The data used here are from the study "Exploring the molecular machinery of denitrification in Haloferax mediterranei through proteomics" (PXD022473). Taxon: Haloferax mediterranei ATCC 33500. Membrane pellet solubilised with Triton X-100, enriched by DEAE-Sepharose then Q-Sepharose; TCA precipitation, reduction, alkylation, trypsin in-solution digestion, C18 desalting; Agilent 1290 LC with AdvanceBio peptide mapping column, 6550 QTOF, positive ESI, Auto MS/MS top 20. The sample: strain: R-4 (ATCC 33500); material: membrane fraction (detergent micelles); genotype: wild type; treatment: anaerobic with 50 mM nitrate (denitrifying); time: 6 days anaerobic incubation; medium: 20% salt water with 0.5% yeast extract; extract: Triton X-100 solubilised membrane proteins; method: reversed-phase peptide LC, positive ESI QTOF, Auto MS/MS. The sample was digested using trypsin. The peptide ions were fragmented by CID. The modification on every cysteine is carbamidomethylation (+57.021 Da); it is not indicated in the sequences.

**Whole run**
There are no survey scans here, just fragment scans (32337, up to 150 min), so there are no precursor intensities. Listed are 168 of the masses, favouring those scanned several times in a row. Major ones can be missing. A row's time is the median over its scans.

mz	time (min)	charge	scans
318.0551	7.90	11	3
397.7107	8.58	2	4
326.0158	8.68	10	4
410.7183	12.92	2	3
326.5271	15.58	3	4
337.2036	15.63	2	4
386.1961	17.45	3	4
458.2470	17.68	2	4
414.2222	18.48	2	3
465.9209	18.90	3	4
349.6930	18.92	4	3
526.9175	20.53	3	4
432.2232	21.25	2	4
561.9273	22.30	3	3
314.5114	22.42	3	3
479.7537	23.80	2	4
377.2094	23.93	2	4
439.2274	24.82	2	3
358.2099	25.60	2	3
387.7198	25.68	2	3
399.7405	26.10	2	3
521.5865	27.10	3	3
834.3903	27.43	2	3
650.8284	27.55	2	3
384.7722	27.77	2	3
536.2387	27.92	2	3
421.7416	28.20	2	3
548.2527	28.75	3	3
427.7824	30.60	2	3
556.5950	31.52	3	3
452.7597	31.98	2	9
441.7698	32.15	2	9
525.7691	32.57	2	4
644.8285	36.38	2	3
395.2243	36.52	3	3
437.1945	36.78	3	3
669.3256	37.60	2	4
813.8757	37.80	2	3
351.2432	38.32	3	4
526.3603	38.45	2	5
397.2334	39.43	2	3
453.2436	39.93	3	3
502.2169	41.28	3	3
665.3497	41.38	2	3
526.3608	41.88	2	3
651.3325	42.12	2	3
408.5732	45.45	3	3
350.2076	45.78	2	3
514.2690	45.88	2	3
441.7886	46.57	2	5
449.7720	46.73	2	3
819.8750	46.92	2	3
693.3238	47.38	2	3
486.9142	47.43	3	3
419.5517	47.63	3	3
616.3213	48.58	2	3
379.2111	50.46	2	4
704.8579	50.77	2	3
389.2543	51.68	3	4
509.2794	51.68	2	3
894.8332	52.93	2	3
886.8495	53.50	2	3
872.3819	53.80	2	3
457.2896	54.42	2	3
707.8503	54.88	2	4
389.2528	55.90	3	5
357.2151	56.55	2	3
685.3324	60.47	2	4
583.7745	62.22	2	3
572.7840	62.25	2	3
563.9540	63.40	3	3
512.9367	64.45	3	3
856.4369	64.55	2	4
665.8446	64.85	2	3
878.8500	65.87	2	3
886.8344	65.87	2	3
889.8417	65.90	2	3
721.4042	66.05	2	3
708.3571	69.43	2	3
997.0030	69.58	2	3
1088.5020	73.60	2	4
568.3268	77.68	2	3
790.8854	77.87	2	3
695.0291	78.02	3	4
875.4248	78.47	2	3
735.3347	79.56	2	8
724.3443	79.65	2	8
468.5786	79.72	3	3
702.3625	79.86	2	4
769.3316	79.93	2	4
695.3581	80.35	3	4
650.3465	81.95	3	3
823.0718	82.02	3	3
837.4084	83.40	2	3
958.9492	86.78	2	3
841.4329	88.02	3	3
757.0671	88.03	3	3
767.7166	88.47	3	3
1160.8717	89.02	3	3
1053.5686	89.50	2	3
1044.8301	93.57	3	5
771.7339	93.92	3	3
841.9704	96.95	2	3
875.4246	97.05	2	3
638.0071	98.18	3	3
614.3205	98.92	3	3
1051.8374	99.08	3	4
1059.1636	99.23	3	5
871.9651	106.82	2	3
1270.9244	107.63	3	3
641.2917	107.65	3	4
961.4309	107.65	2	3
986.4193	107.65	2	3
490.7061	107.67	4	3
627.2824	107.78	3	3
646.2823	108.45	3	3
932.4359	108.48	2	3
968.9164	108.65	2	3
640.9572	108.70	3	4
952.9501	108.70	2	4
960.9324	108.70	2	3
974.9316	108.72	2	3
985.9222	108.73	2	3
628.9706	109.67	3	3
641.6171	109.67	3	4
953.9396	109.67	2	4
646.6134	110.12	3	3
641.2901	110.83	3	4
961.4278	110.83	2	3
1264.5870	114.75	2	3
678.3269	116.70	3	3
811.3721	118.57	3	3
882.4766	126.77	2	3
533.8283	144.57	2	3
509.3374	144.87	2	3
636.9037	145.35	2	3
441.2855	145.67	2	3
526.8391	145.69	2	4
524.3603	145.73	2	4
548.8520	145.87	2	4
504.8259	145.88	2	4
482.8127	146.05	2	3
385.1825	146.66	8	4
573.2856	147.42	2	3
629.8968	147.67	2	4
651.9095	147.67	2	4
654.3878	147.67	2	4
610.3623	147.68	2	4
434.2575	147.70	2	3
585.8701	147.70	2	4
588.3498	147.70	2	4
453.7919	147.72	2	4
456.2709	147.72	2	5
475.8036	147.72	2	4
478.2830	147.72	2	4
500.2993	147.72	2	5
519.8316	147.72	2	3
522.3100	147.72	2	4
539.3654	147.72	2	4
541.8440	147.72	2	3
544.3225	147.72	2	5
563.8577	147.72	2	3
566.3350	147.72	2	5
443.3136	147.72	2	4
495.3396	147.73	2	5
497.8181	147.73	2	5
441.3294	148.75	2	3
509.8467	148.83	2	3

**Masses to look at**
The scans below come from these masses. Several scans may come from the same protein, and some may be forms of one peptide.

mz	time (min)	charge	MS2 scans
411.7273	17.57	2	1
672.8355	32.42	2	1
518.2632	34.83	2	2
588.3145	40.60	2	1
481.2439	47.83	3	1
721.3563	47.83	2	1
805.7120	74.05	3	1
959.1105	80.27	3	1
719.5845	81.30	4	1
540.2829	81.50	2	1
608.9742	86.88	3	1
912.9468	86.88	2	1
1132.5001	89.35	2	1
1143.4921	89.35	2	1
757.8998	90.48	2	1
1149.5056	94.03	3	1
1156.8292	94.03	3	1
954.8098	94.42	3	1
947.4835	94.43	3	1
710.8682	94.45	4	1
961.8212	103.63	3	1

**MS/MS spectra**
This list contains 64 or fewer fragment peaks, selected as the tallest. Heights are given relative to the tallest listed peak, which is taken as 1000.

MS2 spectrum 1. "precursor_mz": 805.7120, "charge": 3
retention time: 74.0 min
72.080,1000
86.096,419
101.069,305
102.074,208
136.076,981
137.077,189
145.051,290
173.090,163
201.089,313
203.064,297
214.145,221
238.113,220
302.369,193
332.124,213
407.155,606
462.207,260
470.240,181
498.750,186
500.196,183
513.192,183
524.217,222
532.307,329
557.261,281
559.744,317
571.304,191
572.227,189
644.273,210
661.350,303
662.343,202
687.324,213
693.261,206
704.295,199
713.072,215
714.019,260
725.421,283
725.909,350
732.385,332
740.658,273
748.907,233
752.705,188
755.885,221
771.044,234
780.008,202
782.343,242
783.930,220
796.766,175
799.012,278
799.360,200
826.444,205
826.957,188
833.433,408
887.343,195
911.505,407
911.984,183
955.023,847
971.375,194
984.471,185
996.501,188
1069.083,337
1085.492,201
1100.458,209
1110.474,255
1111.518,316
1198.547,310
Peak assignments: 532.307 y5, 661.350 y6 +E, 732.385 y7 +A, 833.433 y8 +T, 996.501 y9 +Y, 498.750 y9++, 1111.518 y10 +D, 1198.547 y11 +S, 201.089 b2 +AE, 500.196 b5-NH3, 1100.458 b11-H2O, 173.090 a2, 332.124 int. MAE, 72.080 imm. V, 86.096 imm. L/I, 101.069 imm. Q, 136.076 imm. Y
Best hit: AETNTAQMAEAVSDYTAENLGTK, 90%

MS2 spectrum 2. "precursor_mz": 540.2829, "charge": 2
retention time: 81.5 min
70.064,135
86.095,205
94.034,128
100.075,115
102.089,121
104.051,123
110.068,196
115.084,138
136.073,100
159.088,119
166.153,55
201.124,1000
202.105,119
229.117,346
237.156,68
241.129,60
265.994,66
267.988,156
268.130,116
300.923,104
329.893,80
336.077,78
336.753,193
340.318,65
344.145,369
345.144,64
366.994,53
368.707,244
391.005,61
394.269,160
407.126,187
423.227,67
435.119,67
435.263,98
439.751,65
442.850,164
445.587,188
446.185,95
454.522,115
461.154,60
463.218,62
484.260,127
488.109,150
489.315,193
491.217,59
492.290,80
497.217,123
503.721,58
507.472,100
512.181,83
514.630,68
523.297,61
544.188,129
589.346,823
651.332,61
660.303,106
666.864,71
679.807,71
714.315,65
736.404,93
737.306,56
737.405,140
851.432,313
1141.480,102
Peak assignments: 492.290 y4, 589.346 y5 +P, 736.404 y6 +F, 368.707 y6++, 851.432 y7 +D, 229.117 b2 +DI, 344.145 b3 +D, 491.217 b4 +F, 201.124 a2, 463.218 a4, 70.064 imm. P, 86.095 imm. L/I
Best hit: DIDFPVFAR, 98%

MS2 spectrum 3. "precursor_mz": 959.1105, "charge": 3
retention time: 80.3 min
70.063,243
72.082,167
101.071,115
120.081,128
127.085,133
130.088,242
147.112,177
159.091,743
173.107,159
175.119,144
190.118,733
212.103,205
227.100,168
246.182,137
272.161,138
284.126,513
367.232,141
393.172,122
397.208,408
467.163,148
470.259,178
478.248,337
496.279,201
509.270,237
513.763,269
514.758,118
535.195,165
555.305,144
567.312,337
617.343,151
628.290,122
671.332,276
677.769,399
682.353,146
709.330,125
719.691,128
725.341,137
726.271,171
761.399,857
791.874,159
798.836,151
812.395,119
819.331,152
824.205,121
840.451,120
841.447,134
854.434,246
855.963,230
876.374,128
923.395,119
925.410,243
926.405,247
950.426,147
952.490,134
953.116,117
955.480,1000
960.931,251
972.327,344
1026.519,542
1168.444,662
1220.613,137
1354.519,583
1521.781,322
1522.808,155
Peak assignments: 147.112 y1 +K, 246.182 y2 +V, 955.480 y11, 478.248 y11++, 1026.519 y12 +A, 513.763 y12++, 1521.781 y17, 761.399 y17++, 854.434 y18++ +W, 952.490 y20++ +PV, 972.327 b8, 535.195 b9++ +P, 1168.444 b10 +V, 1354.519 b11 +W, 677.769 b11++, 819.331 b14++ +PGE, 925.410 b16++ +LV, 960.931 b17++ +A, 130.088 y1-NH3, 953.116 prec-H2O+++, 212.103 int. NP, 397.208 int. PGEL, 496.279 int. PGELV, 567.312 int. PGELVA, 70.063 imm. P, 72.082 imm. V, 101.071 imm. Q, 159.091 imm. W
Best hit: DCDHQAMNPVWPGELVAPDGGSGPAAVK, 90%

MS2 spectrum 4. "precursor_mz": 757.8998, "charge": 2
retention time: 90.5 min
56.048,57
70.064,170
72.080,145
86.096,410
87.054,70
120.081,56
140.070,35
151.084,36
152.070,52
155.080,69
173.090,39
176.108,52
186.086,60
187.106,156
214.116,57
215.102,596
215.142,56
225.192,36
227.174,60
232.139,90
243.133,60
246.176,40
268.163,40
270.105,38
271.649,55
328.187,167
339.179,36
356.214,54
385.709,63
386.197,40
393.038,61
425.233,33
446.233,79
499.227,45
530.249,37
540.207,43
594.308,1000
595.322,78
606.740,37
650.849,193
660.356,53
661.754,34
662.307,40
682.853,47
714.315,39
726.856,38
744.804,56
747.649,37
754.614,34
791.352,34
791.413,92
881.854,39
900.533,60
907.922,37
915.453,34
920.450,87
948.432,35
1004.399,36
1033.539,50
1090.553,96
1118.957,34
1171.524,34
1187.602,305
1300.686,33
Peak assignments: 232.139 y2 +GR, 660.356 y6, 791.413 y7 +M, 920.450 y8 +E, 1033.539 y9 +L, 1090.553 y10 +G, 1187.602 y11 +P, 594.308 y11++, 1300.686 y12 +L, 650.849 y12++, 215.102 b2 +DV, 328.187 b3 +L, 425.233 b4 +P, 187.106 a2, 155.080 int. PG, 243.133 int. LE, 268.163 int. LPG, 70.064 imm. P, 72.080 imm. V, 86.096 imm. L/I
Best hit: DVLPGLEMDTVLGR, 99%

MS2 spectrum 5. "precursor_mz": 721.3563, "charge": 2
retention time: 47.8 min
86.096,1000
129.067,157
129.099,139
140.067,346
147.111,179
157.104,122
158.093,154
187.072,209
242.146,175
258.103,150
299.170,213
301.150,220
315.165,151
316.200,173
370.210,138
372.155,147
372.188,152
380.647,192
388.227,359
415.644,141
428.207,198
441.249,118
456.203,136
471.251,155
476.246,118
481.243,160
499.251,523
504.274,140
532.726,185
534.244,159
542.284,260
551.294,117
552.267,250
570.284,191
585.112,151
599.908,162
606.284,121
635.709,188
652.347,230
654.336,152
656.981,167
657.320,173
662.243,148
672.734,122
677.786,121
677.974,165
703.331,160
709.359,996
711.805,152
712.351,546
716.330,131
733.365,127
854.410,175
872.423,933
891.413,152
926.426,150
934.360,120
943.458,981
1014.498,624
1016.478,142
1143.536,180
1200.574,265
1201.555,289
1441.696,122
Peak assignments: 388.227 y4, 551.294 y5 +Y, 652.347 y6 +T, 709.359 y7 +G, 872.423 y8 +Y, 943.458 y9 +A, 1014.498 y10 +A, 1143.536 y11 +E, 1200.574 y12 +G, 657.320 y13++ +L, 129.067 b2 +GA, 242.146 b3 +L, 299.170 b4 +G, 428.207 b5 +E, 499.251 b6 +A, 570.284 b7 +A, 733.365 b8 +Y, 891.413 b10 +GT, 158.093 y1-NH3, 854.410 y8-H2O, 926.426 y9-NH3, 481.243 b6-H2O, 552.267 b7-H2O, 471.251 a6, 712.351 prec-H2O++, 1441.696 prec, 187.072 int. GE, 86.096 imm. L/I
Best hit: GALGEAAYGTYGGVR, 99%

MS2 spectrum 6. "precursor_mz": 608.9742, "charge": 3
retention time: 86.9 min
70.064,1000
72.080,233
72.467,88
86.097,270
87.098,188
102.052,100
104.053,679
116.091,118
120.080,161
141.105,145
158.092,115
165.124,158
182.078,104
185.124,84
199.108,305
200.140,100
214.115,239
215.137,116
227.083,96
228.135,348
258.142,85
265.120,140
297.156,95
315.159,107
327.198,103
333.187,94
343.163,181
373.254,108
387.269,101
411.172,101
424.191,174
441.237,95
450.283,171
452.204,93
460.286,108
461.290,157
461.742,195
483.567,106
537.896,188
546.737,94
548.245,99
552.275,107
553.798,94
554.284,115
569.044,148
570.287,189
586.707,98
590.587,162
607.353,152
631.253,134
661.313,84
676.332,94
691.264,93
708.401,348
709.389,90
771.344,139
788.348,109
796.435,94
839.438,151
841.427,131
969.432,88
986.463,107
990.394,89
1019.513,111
Peak assignments: 373.254 y3 +VVR, 460.286 y4 +S, 607.353 y5 +F, 708.401 y6 +T, 839.438 y7 +M, 343.163 b3 +ENV, 570.287 b5 +NL, 986.463 b9, 158.092 y1-NH3, 461.742 y8-H2O++, 676.332 y12-NH3++, 552.275 b5-H2O, 969.432 b9-NH3, 199.108 int. PT, 200.140 int. NL-CO, 228.135 int. NL, 70.064 imm. P, 72.080 imm. V, 86.097 imm. L/I, 104.053 imm. M, 120.080 imm. F
Best hit: ENVNLMSPTMTFSVVR, 99%

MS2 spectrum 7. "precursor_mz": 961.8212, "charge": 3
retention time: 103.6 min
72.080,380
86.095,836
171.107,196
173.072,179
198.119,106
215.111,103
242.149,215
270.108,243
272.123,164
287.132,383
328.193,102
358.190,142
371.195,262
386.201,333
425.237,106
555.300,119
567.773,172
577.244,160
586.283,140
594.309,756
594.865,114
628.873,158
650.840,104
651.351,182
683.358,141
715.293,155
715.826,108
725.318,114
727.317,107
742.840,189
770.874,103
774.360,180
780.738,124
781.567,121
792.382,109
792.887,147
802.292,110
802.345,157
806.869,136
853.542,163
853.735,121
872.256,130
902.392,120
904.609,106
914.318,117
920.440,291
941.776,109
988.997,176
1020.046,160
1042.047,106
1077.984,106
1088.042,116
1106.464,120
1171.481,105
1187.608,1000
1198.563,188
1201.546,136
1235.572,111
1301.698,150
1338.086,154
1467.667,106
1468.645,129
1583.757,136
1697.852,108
Peak assignments: 920.440 y8, 1187.608 y11 +PGL, 594.309 y11++, 650.840 y12++ +L, 242.149 b3 +GIA, 371.195 b4 +E, 586.283 b7 +AGS, 802.345 b9 +TD, 1198.563 b13, 742.840 b15++ +K[Carbamyl]D, 1583.757 b16 +V, 792.382 b16++, 215.111 y2-NH3, 328.193 y3-NH3, 1467.667 b15-NH3, 774.360 a9, 272.123 int. AEA, 386.201 int. VK[Carbamyl]D, 425.237 int. DVLP, 72.080 imm. V, 86.095 imm. L/I, 792.887 b16++ isotope
Best hit: GIAEAGSTDPAEVK[Carbamyl]DVLPGLEMDTVLGR, 30%; other, 70%

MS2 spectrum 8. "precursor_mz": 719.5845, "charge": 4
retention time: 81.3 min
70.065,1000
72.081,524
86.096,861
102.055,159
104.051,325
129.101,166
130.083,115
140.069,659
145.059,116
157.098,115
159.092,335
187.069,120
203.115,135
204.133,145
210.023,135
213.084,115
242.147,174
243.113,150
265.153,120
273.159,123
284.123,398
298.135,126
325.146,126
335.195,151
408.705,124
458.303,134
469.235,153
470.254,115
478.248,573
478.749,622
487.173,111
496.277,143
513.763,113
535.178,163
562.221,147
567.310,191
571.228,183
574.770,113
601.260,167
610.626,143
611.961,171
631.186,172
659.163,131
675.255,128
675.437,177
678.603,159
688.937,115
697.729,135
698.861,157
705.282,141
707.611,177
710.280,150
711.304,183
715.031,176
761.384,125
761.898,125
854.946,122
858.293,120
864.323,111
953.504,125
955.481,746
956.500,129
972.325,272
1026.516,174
The same neutral mass as scan 3, in a different charge state. The peaks in common include that scan's b8, y11, y11++, y12 and y12++.
Peak assignments: 955.481 y11, 478.248 y11++, 1026.516 y12 +A, 513.763 y12++, 972.325 b8, 129.101 y1-H2O, 469.235 y11-H2O++, 242.147 int. AAV, 284.123 int. PGE, 496.277 int. PGELV, 567.310 int. PGELVA, 70.065 imm. P, 72.081 imm. V, 86.096 imm. L/I, 102.055 imm. E, 104.051 imm. M, 159.092 imm. W, 478.749 y11++ isotope
Best hit: DCDHQAMNPVWPGELVAPDGGSGPAAVK, 60%; other, 40%

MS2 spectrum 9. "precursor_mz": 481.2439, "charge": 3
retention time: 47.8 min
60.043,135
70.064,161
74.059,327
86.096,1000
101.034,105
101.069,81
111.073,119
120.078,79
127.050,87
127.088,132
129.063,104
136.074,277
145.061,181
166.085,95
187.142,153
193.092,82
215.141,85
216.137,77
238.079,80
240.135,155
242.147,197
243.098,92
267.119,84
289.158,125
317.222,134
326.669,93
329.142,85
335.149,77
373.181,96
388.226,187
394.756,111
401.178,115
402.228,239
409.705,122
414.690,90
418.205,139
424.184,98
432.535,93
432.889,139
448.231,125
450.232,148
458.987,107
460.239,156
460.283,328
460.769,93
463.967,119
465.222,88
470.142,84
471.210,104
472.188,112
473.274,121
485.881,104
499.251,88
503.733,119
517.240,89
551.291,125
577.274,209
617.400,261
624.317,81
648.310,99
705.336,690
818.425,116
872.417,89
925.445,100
The same neutral mass as scan 5, in a different charge state and at about the same time. Recurring here: that scan's b2, b3, b6, y4, y5 and y8.
Peak assignments: 388.226 y4, 551.291 y5 +Y, 326.669 y6++ +T, 872.417 y8 +YG, 129.063 b2 +GA, 242.147 b3 +L, 499.251 b6 +GEA, 925.445 y9-H2O, 648.310 y13-H2O++, 101.069 a2, 329.142 int. GEAA, 74.059 imm. T, 86.096 imm. L/I, 136.074 imm. Y
Best hit: GALGEAAYGTYGGVR, 90%

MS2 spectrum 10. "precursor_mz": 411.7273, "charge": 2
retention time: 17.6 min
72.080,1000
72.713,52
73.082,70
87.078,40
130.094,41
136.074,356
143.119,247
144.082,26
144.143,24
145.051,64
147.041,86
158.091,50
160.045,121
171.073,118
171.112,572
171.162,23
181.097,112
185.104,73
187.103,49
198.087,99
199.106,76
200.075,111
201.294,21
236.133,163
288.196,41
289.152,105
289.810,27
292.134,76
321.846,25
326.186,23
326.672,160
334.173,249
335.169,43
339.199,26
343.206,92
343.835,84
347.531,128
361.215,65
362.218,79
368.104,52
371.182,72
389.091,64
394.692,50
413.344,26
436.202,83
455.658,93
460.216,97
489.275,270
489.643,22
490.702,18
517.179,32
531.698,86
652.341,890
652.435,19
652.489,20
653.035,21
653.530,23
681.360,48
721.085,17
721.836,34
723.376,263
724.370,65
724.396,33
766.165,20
Peak assignments: 361.215 y3 +SVR, 489.275 y4 +Q, 652.341 y5 +Y, 326.672 y5++, 723.376 y6 +A, 171.112 b2 +VA, 334.173 b3 +Y, 158.091 y1-NH3, 343.206 y3-H2O, 236.133 y4-H2O++, 143.119 a2, 72.080 imm. V, 136.074 imm. Y, 73.082 imm. V isotope
Best hit: VAYQSVR, 85%; other, 15%

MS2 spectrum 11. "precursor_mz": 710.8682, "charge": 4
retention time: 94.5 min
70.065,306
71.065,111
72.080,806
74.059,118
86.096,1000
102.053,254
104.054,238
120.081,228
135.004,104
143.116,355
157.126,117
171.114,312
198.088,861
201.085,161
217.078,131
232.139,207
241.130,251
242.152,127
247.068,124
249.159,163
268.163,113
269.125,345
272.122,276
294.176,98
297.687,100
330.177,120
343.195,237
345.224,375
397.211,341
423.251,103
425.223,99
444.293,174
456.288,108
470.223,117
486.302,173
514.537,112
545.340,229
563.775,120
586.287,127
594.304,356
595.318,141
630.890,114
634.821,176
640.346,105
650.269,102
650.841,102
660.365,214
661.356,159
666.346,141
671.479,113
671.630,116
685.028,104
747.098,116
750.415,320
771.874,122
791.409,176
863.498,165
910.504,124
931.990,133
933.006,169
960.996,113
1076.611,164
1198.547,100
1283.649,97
Against scan 4, the neutral mass is about 1325.66 Da heavier. Recurring here: that scan's y2, y6, y7, y11++ and y12++.
Peak assignments: 232.139 y2 +GR, 345.224 y3 +L, 444.293 y4 +V, 545.340 y5 +T, 660.365 y6 +D, 791.409 y7 +M, 594.304 y11++, 650.841 y12++ +L, 171.114 b2 +GI, 242.152 b3 +A, 586.287 b7, 1198.547 b13, 960.996 b20++, 1283.649 y12-NH3, 143.116 a2, 201.085 int. AE, 268.163 int. LPG, 272.122 int. AEA, 343.195 int. VKD, 70.065 imm. P, 72.080 imm. V, 74.059 imm. T, 86.096 imm. L/I, 102.053 imm. E, 104.054 imm. M
Best hit: GIAEAGSTDPAEVKDVLPGLEMDTVLGR, 90%

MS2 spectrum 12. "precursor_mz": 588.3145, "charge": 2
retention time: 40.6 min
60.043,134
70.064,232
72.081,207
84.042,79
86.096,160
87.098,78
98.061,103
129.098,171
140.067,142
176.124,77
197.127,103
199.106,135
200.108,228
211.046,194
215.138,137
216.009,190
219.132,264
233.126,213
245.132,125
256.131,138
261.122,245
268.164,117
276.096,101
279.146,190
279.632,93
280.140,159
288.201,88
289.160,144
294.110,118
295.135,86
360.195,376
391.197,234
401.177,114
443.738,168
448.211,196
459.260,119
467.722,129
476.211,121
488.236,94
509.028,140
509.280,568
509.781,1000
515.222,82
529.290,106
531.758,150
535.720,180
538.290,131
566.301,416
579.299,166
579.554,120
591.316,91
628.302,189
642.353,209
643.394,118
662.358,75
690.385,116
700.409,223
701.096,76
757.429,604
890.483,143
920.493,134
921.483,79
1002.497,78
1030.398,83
Peak assignments: 360.195 y3 +GQR, 459.260 y4 +V, 643.394 y6 +LA, 700.409 y7 +G, 757.429 y8 +G, 920.493 y9 +Y, 509.280 y10++ +P, 256.131 b3 +TGP, 476.211 b5 +YG, 401.177 b4-H2O, 515.222 b6-H2O, 628.302 b7-H2O, 579.299 prec-H2O++, 391.197 int. YGGL, 70.064 imm. P, 72.081 imm. V, 86.096 imm. L/I
Best hit: TGPYGGLAVGQR, 99%

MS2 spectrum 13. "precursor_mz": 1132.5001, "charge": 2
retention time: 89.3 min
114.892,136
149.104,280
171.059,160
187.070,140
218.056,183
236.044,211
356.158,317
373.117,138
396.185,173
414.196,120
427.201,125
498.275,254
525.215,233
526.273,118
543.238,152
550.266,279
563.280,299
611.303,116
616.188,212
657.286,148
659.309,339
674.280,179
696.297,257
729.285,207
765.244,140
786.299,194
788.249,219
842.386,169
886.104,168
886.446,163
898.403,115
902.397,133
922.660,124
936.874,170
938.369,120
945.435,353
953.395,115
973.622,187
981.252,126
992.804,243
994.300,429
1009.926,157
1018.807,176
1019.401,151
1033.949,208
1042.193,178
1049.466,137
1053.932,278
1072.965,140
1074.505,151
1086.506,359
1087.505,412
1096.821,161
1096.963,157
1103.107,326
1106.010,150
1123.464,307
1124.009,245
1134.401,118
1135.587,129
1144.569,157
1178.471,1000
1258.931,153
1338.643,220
Peak assignments: 563.280 y5, 1178.471 y10, 659.309 b6, 902.397 b9 +GAD, 1086.506 b11 +AL, 526.273 b5-H2O, 1123.464 prec-H2O++, 1087.505 b11 isotope
Best hit: LGEMIDGADALPDCNELGCTL, 60%; other, 40%

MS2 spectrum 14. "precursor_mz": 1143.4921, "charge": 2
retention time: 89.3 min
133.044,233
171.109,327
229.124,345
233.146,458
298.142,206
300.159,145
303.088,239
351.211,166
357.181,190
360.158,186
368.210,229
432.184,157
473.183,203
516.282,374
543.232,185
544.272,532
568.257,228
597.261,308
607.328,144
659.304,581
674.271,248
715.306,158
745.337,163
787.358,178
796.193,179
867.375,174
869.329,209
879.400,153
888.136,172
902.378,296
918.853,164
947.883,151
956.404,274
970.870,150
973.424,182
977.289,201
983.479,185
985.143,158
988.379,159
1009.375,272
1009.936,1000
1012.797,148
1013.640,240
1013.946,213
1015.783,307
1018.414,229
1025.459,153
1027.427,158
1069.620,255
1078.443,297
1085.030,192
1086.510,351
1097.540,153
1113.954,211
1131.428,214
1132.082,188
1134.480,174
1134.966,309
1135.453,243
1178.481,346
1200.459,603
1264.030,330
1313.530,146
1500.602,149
Peak assignments: 233.146 y2 +TL, 988.379 y8, 1200.459 y10 +PD, 1313.530 y11 +L, 171.109 b2 +LG, 300.159 b3 +E, 544.272 b5 +MI, 659.304 b6 +D, 787.358 b8 +GA, 902.378 b9 +D, 973.424 b10 +A, 1086.510 b11 +L, 432.184 y4-H2O, 516.282 a5, 1134.480 prec-H2O++, 1134.966 prec-NH3++, 360.158 int. MID
Best hit: LGEMIDGADALPDCNELGCTL with a sodium ion in place of a proton (+21.982 Da) (unlocalised), 40%; other, 60%

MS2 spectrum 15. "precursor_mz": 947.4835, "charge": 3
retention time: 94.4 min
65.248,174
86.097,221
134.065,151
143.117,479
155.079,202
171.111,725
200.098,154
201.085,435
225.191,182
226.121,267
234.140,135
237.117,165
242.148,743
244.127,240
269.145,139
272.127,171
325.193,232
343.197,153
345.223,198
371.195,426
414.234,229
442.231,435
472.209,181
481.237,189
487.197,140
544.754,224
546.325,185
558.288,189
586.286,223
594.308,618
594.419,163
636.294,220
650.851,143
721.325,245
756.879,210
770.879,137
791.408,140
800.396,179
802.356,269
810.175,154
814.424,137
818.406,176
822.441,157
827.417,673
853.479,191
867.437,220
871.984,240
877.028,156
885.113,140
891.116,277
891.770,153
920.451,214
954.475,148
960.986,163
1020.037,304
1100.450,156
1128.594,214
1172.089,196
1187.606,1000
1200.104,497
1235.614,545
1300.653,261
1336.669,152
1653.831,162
The same neutral mass as scan 11, in a different charge state and at about the same time. The peaks in common include scan 11's b2, b3, b7, b20++, y3, y7, y11++ and y12++.
Peak assignments: 345.223 y3 +LGR, 791.408 y7, 920.451 y8 +E, 1187.606 y11 +PGL, 594.308 y11++, 650.851 y12++ +L, 1020.037 y19++, 1200.104 y23++, 1235.614 y24++ +A, 171.111 b2 +GI, 242.148 b3 +A, 371.195 b4 +E, 442.231 b5 +A, 586.286 b7 +GS, 802.356 b9 +TD, 770.879 b16++, 1653.831 b17 +L, 827.417 b17++, 960.986 b20++ +PGL, 481.237 b6-H2O, 818.406 b17-H2O++, 867.437 b18-NH3++, 143.117 a2, 343.197 a4, 414.234 a5, 558.288 a7, 155.079 int. PG, 201.085 int. AE, 244.127 int. KD, 86.097 imm. L/I
Best hit: GIAEAGSTDPAEVKDVLPGLEMDTVLGR, 90%

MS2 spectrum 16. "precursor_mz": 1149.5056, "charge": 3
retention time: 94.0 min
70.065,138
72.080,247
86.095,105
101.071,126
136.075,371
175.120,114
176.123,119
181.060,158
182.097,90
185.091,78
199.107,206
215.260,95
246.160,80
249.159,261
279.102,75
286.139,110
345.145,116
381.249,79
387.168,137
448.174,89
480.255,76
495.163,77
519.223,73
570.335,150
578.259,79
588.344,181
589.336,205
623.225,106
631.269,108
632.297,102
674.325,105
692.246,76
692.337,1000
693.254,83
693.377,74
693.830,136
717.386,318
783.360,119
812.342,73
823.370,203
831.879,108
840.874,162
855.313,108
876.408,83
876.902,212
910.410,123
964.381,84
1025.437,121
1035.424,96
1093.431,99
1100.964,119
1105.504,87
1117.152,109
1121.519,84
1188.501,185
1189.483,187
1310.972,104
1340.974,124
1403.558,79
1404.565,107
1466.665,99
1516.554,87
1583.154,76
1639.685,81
Peak assignments: 175.120 y1 +R, 246.160 y2 +A, 480.255 y4 +SF, 692.337 y6 +PD, 823.370 y7 +M, 910.410 y8 +S, 1025.437 y9 +D, 1188.501 y10 +Y, 1404.565 y12 +SE, 588.344 b5, 717.386 b6 +E, 1466.665 b13, 578.259 y5-NH3, 674.325 y6-H2O, 570.335 b5-H2O, 249.159 a2, 199.107 int. PT, 286.139 int. VDA, 70.065 imm. P, 72.080 imm. V, 86.095 imm. L/I, 101.071 imm. Q, 136.075 imm. Y
Best hit: YLPTLETGDNQSFVDAYQSEYDSMPDSFAR, 90%

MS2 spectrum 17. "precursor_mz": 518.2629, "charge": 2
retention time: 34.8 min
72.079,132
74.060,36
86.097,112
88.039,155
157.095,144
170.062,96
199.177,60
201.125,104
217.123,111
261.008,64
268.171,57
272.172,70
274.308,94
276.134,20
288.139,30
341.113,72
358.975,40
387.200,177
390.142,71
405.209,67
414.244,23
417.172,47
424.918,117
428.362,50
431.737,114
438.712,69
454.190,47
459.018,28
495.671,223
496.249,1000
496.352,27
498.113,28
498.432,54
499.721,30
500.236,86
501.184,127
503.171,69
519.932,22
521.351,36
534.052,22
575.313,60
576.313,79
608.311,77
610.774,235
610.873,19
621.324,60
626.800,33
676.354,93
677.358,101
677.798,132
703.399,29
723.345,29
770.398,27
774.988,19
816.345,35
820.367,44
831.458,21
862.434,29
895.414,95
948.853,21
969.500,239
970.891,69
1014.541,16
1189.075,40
Peak assignments: no ion series assigned
Best hit: none found

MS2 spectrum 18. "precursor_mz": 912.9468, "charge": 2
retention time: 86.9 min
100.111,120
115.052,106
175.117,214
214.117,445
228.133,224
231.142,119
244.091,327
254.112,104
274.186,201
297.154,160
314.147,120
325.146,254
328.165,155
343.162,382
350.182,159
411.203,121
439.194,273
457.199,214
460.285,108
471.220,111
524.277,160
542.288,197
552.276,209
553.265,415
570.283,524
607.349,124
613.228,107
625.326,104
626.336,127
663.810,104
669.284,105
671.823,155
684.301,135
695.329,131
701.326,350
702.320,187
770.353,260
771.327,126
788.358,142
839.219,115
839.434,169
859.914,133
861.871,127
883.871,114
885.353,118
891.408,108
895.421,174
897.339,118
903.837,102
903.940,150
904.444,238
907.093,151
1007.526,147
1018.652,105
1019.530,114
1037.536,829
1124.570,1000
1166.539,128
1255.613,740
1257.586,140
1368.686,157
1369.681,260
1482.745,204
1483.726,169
The same neutral mass as scan 6, in a different charge state and at about the same time. Recurring here: scan 6's b3, b5, y4, y5 and y7.
Peak assignments: 175.117 y1 +R, 274.186 y2 +V, 460.285 y4 +SV, 607.349 y5 +F, 839.434 y7 +MT, 1037.536 y9 +PT, 1124.570 y10 +S, 1255.613 y11 +M, 1368.686 y12 +L, 1482.745 y13 +N, 244.091 b2 +EN, 343.162 b3 +V, 457.199 b4 +N, 570.283 b5 +L, 701.326 b6 +M, 788.358 b7 +S, 1019.530 y9-H2O, 325.146 b3-H2O, 439.194 b4-H2O, 552.276 b5-H2O, 553.265 b5-NH3, 684.301 b6-NH3, 770.353 b7-H2O, 771.327 b7-NH3, 542.288 a5, 903.940 prec-H2O++, 904.444 prec-NH3++, 214.117 int. NV, 228.133 int. NL, 1369.681 y12 isotope
Best hit: ENVNLMSPTMTFSVVR, 90%

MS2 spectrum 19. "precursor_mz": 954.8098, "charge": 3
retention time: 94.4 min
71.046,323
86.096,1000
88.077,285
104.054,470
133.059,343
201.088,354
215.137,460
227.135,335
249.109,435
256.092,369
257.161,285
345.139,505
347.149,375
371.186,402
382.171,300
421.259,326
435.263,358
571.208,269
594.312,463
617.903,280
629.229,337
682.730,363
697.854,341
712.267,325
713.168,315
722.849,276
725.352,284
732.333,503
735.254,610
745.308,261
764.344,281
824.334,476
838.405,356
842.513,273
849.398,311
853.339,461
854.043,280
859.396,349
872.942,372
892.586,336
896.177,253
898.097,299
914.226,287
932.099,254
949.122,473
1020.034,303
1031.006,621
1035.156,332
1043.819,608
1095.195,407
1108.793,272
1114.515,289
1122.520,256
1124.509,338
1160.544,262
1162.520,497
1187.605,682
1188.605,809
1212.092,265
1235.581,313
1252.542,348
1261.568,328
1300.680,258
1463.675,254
Peak assignments: 1187.605 y11, 594.312 y11++, 1300.680 y12 +L, 1020.034 y19++, 898.097 y26+++, 371.186 b4, 824.334 b9, 1463.675 b15, 732.333 b15++, 838.405 b17++ +VL, 949.122 prec-NH3+++, 345.139 int. EAGS, 86.096 imm. L/I, 104.054 imm. M, 1188.605 y11 isotope
Best hit: GIAEAGSTDPAEVKDVLPGLEMDTVLGR with a sodium ion in place of a proton (+21.982 Da) (unlocalised), 40%; other, 60%

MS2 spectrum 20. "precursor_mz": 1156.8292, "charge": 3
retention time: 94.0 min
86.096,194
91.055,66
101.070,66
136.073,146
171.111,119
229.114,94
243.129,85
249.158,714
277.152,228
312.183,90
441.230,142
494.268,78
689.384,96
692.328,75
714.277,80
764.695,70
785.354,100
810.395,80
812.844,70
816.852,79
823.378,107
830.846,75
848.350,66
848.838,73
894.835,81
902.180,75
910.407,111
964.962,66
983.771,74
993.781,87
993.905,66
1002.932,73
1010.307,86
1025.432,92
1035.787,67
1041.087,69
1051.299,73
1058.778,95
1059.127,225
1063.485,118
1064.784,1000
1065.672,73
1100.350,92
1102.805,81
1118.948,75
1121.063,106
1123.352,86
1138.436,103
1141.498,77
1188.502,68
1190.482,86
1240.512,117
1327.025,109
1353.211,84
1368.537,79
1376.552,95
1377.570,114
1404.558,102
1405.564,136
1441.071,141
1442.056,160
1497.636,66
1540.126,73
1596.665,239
Peak assignments: 692.328 y6, 823.378 y7 +M, 910.407 y8 +S, 1025.432 y9 +D, 1188.502 y10 +Y, 1404.558 y12 +SE, 848.350 y14++ +YQ, 1118.948 y19++, 1376.552 y24++, 1441.071 y25++ +E, 1497.636 y26++ +L, 1596.665 y28++ +PT, 1064.784 y28+++, 277.152 b2 +YL, 249.158 a2, 441.230 int. PTLE, 86.096 imm. L/I, 101.070 imm. Q, 136.073 imm. Y, 1405.564 y12 isotope
Best hit: YLPTLETGDNQSFVDAYQSEYDSMPDSFAR + a sodium ion in place of a proton (+21.982 Da) (site open), 40%; other, 60%

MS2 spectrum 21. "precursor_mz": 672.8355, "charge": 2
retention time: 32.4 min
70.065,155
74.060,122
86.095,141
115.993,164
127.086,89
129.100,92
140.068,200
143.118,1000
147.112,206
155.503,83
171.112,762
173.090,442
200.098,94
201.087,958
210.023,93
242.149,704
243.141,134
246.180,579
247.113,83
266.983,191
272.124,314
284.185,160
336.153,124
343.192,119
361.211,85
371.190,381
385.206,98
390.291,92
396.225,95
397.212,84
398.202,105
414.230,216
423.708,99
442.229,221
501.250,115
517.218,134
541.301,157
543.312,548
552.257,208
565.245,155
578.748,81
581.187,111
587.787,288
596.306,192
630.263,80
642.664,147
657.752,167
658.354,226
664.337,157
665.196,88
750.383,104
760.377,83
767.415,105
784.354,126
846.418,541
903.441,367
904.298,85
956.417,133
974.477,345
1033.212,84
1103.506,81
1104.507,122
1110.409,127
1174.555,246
Against scan 15, the neutral mass is about 1495.77 Da lighter. Recurring here: scan 15's b2, b3, b4 and b5.
Peak assignments: 147.112 y1 +K, 246.180 y2 +V, 543.312 y5 +PAE, 846.418 y8 +STD, 423.708 y8++, 903.441 y9 +G, 974.477 y10 +A, 1103.506 y11 +E, 552.257 y11++, 1174.555 y12 +A, 587.787 y12++, 171.112 b2 +GI, 242.149 b3 +A, 371.190 b4 +E, 442.229 b5 +A, 784.354 b9-H2O, 143.118 a2, 414.230 a5, 173.090 int. AE-CO, 201.087 int. AE, 272.124 int. AEA, 385.206 int. IAEA, 70.065 imm. P, 74.060 imm. T, 86.095 imm. L/I
Best hit: GIAEAGSTDPAEVK, 99%

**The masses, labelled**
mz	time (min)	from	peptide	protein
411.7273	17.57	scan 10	VAYQSVR	Amino acid-binding protein (A0A059TWW0)
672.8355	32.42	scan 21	GIAEAGSTDPAEVK	Amino acid-binding protein (A0A059TWW0)
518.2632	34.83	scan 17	unassigned	-
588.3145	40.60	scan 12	TGPYGGLAVGQR	Amino acid-binding protein (A0A059TWW0)
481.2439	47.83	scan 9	GALGEAAYGTYGGVR	Amino acid-binding protein (A0A059TWW0)
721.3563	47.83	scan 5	GALGEAAYGTYGGVR	Amino acid-binding protein (A0A059TWW0)
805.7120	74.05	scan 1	AETNTAQMAEAVSDYTAENLGTK	Amino acid-binding protein (A0A059TWW0)
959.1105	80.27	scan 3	DCDHQAMNPVWPGELVAPDGGSGPAAVK	Amino acid-binding protein (A0A059TWW0)
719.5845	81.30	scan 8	DCDHQAMNPVWPGELVAPDGGSGPAAVK (uncertain)	Amino acid-binding protein (A0A059TWW0), if the peptide is right
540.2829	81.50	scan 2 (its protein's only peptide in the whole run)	DIDFPVFAR	Demethylmenaquinone methyltransferase (I3R587) (rests on one peptide)
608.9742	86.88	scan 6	ENVNLMSPTMTFSVVR	Amino acid-binding protein (A0A059TWW0)
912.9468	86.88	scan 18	ENVNLMSPTMTFSVVR	Amino acid-binding protein (A0A059TWW0)
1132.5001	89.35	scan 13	LGEMIDGADALPDCNELGCTL (uncertain)	Amino acid-binding protein (A0A059TWW0), if the peptide is right
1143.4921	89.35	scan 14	LGEMIDGADALPDCNELGCTL and a sodium ion in place of a proton (+21.982 Da), position not fixed by the fragments (only a guess)	Amino acid-binding protein (A0A059TWW0), if the peptide is right
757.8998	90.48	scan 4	DVLPGLEMDTVLGR	Amino acid-binding protein (A0A059TWW0)
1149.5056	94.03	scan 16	YLPTLETGDNQSFVDAYQSEYDSMPDSFAR	Amino acid-binding protein (A0A059TWW0)
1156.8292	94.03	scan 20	YLPTLETGDNQSFVDAYQSEYDSMPDSFAR and a sodium ion in place of a proton (+21.982 Da), position not fixed by the fragments (only a guess)	Amino acid-binding protein (A0A059TWW0), if the peptide is right
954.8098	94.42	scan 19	GIAEAGSTDPAEVKDVLPGLEMDTVLGR + a sodium ion in place of a proton (+21.982 Da) (site open) (only a guess)	Amino acid-binding protein (A0A059TWW0), if the peptide is right
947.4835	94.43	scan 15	GIAEAGSTDPAEVKDVLPGLEMDTVLGR	Amino acid-binding protein (A0A059TWW0)
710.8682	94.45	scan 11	GIAEAGSTDPAEVKDVLPGLEMDTVLGR	Amino acid-binding protein (A0A059TWW0)
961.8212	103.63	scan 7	GIAEAGSTDPAEVK[Carbamyl]DVLPGLEMDTVLGR (only a guess)	Amino acid-binding protein (A0A059TWW0), if the peptide is right

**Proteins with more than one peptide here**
- Scans 1, 3, 4, 5, 6, 9, 10, 11, 12, 15, 16, 18 and 21: 10 peptides of Amino acid-binding protein (BM92_16195, A0A059TWW0). These scans cover residues 34-45, 139-161, 242-309, 314-341 and 346-373 of its 394 residues. Scans 7, 8, 13, 14, 19 and 20 may belong here too.